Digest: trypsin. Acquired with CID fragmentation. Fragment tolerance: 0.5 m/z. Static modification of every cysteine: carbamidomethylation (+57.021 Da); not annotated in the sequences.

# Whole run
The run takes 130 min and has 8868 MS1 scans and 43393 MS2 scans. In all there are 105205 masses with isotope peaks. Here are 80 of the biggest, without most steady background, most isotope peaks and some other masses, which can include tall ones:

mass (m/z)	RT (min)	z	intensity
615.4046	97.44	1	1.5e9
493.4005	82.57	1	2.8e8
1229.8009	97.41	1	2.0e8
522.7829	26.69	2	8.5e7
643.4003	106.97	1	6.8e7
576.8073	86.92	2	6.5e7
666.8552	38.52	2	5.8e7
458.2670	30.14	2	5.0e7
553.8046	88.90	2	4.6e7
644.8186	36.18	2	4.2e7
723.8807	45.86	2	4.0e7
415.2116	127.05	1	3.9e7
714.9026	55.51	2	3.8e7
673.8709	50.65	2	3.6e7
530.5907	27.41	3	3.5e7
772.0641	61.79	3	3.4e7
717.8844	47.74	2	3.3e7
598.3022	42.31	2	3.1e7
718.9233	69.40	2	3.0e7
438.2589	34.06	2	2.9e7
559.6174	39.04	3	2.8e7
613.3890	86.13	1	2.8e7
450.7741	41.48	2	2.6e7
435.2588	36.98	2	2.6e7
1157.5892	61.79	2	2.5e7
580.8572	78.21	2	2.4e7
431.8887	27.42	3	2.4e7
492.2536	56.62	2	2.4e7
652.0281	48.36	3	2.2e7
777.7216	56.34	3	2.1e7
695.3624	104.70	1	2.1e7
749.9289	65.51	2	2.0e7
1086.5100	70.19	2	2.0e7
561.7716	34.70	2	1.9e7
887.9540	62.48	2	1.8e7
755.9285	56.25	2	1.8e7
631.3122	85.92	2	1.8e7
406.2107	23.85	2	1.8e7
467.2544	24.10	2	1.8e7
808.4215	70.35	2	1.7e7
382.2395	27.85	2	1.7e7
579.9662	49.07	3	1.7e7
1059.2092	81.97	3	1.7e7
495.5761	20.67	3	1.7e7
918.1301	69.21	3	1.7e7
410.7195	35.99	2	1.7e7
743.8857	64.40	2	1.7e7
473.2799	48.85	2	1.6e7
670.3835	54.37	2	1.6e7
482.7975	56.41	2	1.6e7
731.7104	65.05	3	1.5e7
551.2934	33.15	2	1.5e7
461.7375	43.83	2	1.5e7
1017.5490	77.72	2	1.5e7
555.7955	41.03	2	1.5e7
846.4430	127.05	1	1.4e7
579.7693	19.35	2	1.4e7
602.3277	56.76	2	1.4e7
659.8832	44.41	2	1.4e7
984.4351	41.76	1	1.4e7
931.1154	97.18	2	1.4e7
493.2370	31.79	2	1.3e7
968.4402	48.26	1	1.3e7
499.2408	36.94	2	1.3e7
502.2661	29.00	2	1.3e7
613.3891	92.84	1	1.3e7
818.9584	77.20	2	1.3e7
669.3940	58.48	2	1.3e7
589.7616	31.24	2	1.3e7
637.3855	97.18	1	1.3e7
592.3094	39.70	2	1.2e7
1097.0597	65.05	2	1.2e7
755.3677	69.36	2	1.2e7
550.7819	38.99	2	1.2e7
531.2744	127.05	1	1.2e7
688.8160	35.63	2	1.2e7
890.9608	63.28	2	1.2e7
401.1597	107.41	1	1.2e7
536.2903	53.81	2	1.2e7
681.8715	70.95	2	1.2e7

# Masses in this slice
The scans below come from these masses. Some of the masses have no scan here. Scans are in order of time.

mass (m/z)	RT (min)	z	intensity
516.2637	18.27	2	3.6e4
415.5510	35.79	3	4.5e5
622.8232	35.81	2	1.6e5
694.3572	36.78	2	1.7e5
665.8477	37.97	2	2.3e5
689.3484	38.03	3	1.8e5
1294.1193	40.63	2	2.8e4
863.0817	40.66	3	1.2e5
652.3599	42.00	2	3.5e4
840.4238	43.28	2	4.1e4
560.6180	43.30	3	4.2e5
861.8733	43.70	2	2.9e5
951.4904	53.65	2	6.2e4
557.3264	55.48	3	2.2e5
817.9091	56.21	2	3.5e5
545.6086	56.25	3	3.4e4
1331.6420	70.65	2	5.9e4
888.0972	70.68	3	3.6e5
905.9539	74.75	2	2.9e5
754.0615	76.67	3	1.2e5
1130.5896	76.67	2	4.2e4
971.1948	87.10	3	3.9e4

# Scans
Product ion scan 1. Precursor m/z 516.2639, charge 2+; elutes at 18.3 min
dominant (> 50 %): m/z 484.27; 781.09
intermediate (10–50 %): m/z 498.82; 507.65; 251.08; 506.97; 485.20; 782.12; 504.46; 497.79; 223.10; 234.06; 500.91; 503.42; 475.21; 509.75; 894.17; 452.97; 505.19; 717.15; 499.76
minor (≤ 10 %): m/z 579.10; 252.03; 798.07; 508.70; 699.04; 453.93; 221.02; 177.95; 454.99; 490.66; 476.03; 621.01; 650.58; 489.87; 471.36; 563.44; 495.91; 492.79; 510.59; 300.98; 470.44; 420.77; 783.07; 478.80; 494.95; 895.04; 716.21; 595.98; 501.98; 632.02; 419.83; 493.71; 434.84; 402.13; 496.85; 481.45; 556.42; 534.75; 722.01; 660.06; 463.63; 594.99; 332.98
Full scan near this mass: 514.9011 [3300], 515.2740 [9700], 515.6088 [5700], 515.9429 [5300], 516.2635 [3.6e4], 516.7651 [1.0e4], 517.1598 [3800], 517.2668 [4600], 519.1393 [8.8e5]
Best match: HLSDM[Oxidation]VVSK
Assignment confidence: near certain
Assignments: 223.10: a2, 234.06: y2, 251.08: b2, 332.98: y3, 452.97: b4, 506.97: precursor-H2O++, 579.10: y5, 699.04: b6, 781.09: y7, 782.12: y7 M+1, 798.07: b7, 894.17: y8, 895.04: y8 M+1

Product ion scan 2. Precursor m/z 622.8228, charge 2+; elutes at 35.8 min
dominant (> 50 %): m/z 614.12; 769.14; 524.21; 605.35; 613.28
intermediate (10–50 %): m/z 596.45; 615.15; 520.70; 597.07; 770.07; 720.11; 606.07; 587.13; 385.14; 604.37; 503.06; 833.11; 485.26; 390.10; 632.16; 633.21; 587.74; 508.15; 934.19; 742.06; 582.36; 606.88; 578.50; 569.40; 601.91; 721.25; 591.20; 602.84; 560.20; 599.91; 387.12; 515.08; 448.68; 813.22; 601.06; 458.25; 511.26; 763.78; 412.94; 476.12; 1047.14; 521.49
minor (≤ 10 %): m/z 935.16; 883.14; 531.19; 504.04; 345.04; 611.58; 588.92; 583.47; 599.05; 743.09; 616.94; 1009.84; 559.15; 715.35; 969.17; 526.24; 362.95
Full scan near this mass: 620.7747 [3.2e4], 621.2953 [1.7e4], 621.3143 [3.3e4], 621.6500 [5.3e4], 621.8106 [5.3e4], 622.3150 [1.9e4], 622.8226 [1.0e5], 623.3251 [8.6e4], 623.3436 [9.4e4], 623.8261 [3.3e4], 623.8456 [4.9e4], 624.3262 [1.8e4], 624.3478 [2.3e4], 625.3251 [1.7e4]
Best match: GFASIHEIASGR
Assignment confidence: near certain
Assignments: 345.04: b4-H2O, 362.95: b4, 385.14: y7++, 390.10: y4, 476.12: b5, 503.06: y5, 504.04: y5 M+1, 520.70: y10++, 632.16: y6, 742.06: b7, 743.09: b7 M+1, 769.14: y7, 770.07: y7 M+1, 969.17: y9

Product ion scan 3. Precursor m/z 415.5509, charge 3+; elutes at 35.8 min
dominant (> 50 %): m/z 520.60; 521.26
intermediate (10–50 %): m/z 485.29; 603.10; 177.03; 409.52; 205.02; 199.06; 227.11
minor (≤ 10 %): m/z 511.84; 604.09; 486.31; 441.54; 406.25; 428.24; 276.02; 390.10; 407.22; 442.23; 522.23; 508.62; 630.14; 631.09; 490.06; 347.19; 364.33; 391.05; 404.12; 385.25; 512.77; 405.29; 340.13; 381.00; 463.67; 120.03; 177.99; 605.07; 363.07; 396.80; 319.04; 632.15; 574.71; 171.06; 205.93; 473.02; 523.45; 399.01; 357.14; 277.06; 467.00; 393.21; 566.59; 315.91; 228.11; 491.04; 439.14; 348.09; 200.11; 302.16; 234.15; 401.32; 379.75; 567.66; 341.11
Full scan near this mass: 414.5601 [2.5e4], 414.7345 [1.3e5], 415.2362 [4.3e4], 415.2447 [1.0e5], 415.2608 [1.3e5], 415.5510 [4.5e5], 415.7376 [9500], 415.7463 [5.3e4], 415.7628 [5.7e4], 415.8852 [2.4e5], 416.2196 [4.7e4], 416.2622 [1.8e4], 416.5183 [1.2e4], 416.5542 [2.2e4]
The same neutral mass as scan 2, at another charge and at about the same time. The peaks in common include that scan's b4, y4 and y10++.
Best match: GFASIHEIASGR
Assignment confidence: near certain
Assignments: 120.03: F immonium, 177.03: a2, 205.02: b2, 276.02: b3, 319.04: y3, 363.07: b4, 390.10: y4, 409.52: precursor-H2O+++, 485.29: y9++, 511.84: y10-H2O++, 520.60: y10++

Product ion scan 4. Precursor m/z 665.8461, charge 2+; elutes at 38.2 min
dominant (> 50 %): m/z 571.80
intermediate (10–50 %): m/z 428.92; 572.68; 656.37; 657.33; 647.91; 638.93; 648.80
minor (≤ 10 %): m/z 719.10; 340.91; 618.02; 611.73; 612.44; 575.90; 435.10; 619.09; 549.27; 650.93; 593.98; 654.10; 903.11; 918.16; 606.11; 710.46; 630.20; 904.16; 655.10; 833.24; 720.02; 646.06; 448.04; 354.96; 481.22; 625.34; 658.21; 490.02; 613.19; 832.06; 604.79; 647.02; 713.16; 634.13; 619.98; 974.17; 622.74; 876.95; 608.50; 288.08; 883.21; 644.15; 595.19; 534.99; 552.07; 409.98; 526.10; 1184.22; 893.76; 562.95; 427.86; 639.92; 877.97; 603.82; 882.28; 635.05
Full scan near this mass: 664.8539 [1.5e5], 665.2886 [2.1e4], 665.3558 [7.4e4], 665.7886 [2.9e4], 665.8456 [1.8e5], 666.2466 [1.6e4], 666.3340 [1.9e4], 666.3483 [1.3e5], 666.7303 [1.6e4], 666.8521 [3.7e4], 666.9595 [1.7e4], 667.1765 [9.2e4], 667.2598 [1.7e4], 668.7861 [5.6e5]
Best match: STPAAALTQDDLK
Assignment confidence: near certain
Assignments: 409.98: b5-H2O, 427.86: b5, 490.02: y4, 571.80: y11++, 618.02: y5, 656.37: precursor-H2O++, 713.16: b8, 719.10: y6, 720.02: y6 M+1, 903.11: y8, 974.17: y9, 1184.22: b12

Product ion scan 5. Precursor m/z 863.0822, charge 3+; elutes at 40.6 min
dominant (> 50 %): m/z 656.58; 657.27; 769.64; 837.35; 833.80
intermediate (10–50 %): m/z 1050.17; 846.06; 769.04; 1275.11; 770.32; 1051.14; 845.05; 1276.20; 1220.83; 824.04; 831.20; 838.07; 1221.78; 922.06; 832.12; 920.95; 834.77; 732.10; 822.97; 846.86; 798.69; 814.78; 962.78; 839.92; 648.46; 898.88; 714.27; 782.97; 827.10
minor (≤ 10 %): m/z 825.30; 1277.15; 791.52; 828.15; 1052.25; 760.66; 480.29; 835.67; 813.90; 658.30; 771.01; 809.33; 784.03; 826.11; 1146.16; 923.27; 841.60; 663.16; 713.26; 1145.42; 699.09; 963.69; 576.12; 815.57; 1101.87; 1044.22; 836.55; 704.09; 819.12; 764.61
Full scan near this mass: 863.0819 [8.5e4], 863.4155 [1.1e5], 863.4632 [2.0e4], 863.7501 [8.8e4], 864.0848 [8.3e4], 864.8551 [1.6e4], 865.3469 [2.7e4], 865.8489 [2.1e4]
Best match: AILSDYEEEPQPQQQQQSQNVK
Assignment confidence: very likely
Assignments: 656.58: y11++, 663.16: b6, 769.64: y13++, 814.78: b14++, 831.20: y7, 833.80: y14++, 920.95: b8, 962.78: y16++, 1044.22: y17++, 1050.17: b9 or b18++, 1101.87: y18++, 1145.42: y19++, 1220.83: b21++, 1275.11: b11, 1276.20: b11 M+1

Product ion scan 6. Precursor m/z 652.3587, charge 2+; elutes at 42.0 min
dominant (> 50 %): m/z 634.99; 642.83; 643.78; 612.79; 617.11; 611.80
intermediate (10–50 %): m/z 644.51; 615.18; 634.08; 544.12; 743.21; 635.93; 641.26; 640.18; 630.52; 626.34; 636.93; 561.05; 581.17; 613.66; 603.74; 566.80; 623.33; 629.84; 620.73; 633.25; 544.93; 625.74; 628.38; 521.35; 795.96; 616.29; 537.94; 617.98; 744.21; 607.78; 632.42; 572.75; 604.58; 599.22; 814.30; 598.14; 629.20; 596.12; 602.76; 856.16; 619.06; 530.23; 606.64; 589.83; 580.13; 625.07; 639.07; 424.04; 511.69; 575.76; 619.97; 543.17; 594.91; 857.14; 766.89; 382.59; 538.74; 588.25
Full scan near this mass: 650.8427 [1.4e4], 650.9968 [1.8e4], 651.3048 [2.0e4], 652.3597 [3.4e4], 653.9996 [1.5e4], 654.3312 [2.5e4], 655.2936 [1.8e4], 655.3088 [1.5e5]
Best match: YVNALQAQLQR
Assignment confidence: very likely
Assignments: 521.35: y9++, 543.17: b5-H2O, 544.12: y4, 561.05: b5, 615.18: y5, 616.29: y5 M+1, 743.21: y6, 744.21: y6 M+1, 856.16: y7

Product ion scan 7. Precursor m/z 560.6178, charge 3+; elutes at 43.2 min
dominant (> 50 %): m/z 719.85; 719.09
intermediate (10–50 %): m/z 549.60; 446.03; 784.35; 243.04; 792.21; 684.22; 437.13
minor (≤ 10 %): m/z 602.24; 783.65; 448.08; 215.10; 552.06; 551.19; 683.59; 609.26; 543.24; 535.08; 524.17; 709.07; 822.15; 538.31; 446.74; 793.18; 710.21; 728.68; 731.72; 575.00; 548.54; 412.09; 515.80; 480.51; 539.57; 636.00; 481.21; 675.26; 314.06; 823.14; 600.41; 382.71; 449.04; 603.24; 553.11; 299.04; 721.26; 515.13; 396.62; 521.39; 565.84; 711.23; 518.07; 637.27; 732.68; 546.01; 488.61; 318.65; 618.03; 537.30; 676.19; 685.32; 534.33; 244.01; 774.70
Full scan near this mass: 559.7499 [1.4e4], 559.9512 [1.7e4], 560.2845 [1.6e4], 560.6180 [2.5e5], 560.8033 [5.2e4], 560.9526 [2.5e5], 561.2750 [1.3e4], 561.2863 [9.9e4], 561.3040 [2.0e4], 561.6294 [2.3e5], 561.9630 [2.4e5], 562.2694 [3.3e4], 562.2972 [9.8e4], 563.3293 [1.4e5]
Best match: IEAYQDTLYAHSLR
Assignment confidence: very likely
Assignments: 215.10: a2, 243.04: b2, 549.60: b9++, 602.24: y10++, 684.22: y11++, 719.85: y12++, 784.35: y13++

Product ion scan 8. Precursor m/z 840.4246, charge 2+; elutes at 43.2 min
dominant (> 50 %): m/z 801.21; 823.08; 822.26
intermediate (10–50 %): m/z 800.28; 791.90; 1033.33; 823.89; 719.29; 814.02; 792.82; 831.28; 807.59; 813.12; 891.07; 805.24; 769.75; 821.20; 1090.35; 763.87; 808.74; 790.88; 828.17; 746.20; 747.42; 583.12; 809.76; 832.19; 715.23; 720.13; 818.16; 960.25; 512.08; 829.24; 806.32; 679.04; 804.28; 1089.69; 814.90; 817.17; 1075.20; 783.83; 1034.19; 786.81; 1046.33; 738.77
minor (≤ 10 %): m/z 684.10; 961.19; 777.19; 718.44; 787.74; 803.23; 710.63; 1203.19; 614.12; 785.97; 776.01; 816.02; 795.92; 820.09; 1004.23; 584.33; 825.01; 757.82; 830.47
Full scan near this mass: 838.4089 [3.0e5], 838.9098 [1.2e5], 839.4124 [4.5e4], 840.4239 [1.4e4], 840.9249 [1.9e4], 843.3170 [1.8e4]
Best match: IEAYQDTLYAHSLR
Assignment confidence: very likely
Assignments: 512.08: y4, 583.12: y5, 746.20: y6, 803.23: b7-H2O, 804.28: b7-NH3, 821.20: b7, 831.28: precursor-H2O++, 960.25: y8

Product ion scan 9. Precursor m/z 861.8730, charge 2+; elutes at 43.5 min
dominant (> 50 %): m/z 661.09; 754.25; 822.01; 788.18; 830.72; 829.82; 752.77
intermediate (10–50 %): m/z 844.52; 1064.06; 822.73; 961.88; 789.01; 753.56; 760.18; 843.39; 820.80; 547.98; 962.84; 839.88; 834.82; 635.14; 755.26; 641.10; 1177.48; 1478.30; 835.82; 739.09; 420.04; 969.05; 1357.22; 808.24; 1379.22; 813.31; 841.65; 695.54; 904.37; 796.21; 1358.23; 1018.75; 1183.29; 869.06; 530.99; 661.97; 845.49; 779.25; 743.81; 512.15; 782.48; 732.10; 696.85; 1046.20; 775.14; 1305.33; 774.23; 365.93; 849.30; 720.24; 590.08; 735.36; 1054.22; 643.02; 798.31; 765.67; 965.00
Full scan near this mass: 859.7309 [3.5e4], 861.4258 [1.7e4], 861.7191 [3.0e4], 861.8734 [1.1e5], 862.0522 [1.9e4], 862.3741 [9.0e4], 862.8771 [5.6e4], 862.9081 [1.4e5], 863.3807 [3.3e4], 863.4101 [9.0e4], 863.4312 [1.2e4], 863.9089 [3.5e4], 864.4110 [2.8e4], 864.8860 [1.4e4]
Best match: IRIEEIDDDEEM[Oxidation]AE
Assignment confidence: near certain
Assignments: 512.15: b4, 739.09: y6, 752.77: b12++, 754.25: b6, 755.26: b6 M+1, 969.05: y8

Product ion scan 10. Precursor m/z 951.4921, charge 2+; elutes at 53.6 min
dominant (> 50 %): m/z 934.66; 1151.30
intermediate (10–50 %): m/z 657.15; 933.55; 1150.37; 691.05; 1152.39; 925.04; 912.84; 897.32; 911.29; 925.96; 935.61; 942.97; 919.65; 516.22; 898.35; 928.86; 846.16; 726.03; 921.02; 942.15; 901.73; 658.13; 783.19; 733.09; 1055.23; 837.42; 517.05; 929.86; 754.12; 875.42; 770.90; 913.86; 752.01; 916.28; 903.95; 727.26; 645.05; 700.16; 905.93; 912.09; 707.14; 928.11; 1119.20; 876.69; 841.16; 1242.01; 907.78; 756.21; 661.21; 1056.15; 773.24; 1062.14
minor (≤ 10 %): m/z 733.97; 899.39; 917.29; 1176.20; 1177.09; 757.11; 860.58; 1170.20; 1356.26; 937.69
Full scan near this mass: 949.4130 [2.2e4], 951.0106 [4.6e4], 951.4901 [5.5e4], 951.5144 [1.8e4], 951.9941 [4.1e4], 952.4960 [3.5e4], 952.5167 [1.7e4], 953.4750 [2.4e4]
Best match: VAYIVDADTGGGGPLNVQR
Assignment confidence: near certain
Assignments: 516.22: y4, 661.21: b6, 783.19: y7, 897.32: y9, 898.35: y9 M+1, 1055.23: y11, 1056.15: y11 M+1, 1119.20: b12, 1176.20: b13

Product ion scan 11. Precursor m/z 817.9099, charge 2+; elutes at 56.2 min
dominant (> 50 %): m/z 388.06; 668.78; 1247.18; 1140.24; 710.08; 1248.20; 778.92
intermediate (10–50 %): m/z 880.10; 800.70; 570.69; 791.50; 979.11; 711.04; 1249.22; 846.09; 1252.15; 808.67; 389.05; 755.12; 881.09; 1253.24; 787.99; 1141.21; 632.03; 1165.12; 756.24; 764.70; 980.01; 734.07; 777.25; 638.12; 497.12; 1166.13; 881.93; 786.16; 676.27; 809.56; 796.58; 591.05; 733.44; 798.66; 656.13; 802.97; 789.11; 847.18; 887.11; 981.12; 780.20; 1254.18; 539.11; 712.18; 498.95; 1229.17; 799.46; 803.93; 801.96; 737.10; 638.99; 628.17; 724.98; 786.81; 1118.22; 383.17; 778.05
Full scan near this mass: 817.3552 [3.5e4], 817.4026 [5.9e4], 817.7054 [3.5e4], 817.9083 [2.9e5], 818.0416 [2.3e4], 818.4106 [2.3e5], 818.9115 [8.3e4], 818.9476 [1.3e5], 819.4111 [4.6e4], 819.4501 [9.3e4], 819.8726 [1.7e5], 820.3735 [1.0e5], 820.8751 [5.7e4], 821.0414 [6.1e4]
Best match: AVIVSWVTM[Oxidation]DEPGSK
Assignment confidence: near certain
Assignments: 388.06: y4, 389.05: y4 M+1, 498.95: y5-H2O, 628.17: a6, 632.03: y6, 638.12: b6-H2O, 656.13: b6, 676.27: y12++, 737.10: b7-H2O, 755.12: b7, 778.92: y7, 808.67: precursor-H2O++, 880.10: y8, 881.09: y8 M+1, 979.11: y9, 980.01: y9 M+1, 1118.22: b10, 1165.12: y10, 1166.13: y10 M+1, 1247.18: b11, 1248.20: b11 M+1, 1252.15: y11, 1253.24: y11 M+1

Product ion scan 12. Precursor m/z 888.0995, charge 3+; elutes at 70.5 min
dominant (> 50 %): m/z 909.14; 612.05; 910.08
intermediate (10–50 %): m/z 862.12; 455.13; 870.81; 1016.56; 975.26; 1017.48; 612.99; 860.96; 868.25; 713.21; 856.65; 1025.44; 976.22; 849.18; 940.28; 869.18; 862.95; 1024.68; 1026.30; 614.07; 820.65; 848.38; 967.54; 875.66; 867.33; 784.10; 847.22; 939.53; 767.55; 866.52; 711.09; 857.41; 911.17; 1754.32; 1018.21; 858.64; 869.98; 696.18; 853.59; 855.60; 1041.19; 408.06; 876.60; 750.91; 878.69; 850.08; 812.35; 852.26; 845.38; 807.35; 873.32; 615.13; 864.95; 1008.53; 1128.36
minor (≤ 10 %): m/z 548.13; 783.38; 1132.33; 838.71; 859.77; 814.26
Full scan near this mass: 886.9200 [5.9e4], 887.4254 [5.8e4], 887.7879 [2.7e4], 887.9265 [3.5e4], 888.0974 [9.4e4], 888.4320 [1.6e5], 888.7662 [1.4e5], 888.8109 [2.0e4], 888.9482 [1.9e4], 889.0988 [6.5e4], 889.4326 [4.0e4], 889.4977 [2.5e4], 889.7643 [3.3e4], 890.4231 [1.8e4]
Best match: TSLVNVVATGGYSEDM[Oxidation]IPTVGFNM[Oxidation]K
Assignment confidence: very likely
Assignments: 408.06: y3, 455.13: y8++, 612.05: y5, 696.18: b7-NH3, 711.09: y6, 713.21: b7, 750.91: y13++, 784.10: b8, 820.65: b16++, 860.96: y15++, 867.33: b9-H2O, 868.25: b17-H2O++ or b9-NH3, 909.14: y8, 910.08: y8 M+1, 940.28: y17++, 967.54: b19-H2O++, 975.26: y18++, 1024.68: y19++, 1128.36: b22++

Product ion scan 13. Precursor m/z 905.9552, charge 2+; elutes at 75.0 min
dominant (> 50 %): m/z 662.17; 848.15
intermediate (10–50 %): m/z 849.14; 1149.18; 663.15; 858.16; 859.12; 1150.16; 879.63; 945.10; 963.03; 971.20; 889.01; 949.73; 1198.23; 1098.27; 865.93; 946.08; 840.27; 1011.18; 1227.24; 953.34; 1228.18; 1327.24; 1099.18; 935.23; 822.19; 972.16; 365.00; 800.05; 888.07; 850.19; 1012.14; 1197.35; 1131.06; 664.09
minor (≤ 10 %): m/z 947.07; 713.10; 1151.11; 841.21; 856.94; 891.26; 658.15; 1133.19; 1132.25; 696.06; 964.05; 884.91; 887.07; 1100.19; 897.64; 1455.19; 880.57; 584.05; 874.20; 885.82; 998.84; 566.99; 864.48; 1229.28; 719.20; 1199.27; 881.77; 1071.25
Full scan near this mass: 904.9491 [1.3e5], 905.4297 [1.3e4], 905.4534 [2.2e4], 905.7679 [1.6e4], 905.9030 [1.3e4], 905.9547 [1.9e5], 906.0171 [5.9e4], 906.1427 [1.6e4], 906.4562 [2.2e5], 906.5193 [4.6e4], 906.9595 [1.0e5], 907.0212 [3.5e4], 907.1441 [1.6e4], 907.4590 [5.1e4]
Best match: AANVEVESYWPSLFAK
Assignment confidence: very likely
Assignments: 365.00: y3, 566.99: b6-NH3, 584.05: b6, 662.17: y6, 663.15: y6 M+1, 696.06: b7-NH3, 713.10: b7, 719.20: y12-H2O++, 800.05: b8, 848.15: y7, 945.10: b9-H2O, 963.03: b9, 964.05: b9 M+1, 1011.18: y8, 1012.14: y8 M+1, 1098.27: y9, 1099.18: y9 M+1, 1149.18: b10, 1150.16: b10 M+1, 1227.24: y10

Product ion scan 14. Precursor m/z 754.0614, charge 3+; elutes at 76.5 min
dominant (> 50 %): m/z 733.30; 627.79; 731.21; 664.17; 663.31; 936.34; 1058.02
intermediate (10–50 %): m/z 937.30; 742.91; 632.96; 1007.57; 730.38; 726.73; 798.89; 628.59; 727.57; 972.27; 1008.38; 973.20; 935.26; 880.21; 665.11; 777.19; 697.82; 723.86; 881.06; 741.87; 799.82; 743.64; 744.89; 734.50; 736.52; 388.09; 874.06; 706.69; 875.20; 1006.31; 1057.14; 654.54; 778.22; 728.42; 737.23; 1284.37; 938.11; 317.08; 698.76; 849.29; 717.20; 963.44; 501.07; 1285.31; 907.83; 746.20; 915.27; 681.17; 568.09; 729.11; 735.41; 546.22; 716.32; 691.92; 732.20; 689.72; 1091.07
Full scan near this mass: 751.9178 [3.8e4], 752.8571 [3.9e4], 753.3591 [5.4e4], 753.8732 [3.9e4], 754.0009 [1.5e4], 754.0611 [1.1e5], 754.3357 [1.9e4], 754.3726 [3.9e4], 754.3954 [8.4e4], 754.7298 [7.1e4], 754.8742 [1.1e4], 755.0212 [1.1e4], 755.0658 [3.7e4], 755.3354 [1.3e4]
Best match: VPVTM[Oxidation]FGGTANYASALYLAAVK
Assignment confidence: very likely
Assignments: 317.08: y3, 388.09: y4, 501.07: y5, 546.22: b11++, 627.79: b12++, 663.31: b13++, 664.17: y6, 665.11: y6 M+1, 697.82: b14-H2O++, 706.69: b14++, 733.30: b15-H2O++, 777.19: y7, 778.22: y7 M+1, 798.89: b16++, 880.21: b17++, 935.26: y9, 963.44: b19-H2O++, 972.27: b19++, 1006.31: y10, 1007.57: b20++, 1058.02: b21++

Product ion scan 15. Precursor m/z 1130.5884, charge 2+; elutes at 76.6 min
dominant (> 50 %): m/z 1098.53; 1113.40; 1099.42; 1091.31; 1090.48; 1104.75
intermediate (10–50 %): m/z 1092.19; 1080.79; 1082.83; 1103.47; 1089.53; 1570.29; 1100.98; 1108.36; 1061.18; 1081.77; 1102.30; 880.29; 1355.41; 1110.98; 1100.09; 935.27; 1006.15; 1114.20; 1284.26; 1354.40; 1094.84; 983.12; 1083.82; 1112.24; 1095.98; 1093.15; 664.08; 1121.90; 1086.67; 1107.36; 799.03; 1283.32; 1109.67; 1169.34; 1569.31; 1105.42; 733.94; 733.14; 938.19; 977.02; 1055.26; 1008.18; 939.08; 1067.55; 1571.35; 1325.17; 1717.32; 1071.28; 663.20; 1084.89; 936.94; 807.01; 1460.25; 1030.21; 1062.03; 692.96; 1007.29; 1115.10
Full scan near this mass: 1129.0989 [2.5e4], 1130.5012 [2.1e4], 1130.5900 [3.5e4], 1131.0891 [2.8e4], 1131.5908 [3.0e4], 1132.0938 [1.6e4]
Same neutral mass as scan 14, in a different charge state and at about the same time. The peaks in common include scan 14's y6, y9 and y10.
Best match: VPVTM[Oxidation]FGGTANYASALYLAAVK
Assignment confidence: very likely
Assignments: 663.20: a6, 664.08: y6, 935.27: y9, 1006.15: y10, 1007.29: y10 M+1, 1080.79: y21++, 1091.31: b11, 1092.19: b11 M+1, 1169.34: y11, 1283.32: y12, 1354.40: y13

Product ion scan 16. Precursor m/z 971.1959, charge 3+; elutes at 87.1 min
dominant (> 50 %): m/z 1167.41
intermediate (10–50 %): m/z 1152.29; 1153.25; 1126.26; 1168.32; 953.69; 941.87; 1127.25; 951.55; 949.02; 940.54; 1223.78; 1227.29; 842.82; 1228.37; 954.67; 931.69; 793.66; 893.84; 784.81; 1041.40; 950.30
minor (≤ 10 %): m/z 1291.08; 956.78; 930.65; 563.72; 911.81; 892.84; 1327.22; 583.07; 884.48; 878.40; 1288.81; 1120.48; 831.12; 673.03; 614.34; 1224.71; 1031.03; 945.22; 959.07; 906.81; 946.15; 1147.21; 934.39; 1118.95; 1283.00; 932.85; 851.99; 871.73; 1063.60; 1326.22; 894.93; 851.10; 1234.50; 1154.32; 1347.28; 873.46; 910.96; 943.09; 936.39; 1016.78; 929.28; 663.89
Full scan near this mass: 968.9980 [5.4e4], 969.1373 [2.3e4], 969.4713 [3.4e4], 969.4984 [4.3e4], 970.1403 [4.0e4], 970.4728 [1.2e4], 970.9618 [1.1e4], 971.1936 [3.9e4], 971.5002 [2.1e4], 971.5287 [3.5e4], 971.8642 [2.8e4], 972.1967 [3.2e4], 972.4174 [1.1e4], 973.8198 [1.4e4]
Best match: FLEGIIGTPQITDSIVTPENVEILGQK
Assignment confidence: very likely
Assignments: 614.34: y11++, 663.89: y12++, 793.66: b15++, 842.82: b16++, 884.48: b17-H2O++, 893.84: b17++, 941.87: b18++, 1041.40: y19++, 1063.60: b20++, 1291.08: b24++, 1326.22: y25++

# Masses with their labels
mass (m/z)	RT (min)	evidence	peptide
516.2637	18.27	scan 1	HLSDM[Oxidation]VVSK
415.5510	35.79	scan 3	GFASIHEIASGR
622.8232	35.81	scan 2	GFASIHEIASGR
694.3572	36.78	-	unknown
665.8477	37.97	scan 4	STPAAALTQDDLK
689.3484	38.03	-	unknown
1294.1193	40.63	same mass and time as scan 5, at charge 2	AILSDYEEEPQPQQQQQSQNVK
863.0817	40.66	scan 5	AILSDYEEEPQPQQQQQSQNVK
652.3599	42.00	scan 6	YVNALQAQLQR
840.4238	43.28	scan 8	IEAYQDTLYAHSLR
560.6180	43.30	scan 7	IEAYQDTLYAHSLR
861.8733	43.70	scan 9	IRIEEIDDDEEM[Oxidation]AE
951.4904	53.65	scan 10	VAYIVDADTGGGGPLNVQR
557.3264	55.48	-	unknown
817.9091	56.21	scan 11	AVIVSWVTM[Oxidation]DEPGSK
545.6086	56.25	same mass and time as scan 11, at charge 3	AVIVSWVTM[Oxidation]DEPGSK
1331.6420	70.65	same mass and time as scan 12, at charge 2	TSLVNVVATGGYSEDM[Oxidation]IPTVGFNM[Oxidation]K
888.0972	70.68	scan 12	TSLVNVVATGGYSEDM[Oxidation]IPTVGFNM[Oxidation]K
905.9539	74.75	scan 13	AANVEVESYWPSLFAK
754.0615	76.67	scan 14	VPVTM[Oxidation]FGGTANYASALYLAAVK
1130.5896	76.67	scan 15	VPVTM[Oxidation]FGGTANYASALYLAAVK
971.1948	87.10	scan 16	FLEGIIGTPQITDSIVTPENVEILGQK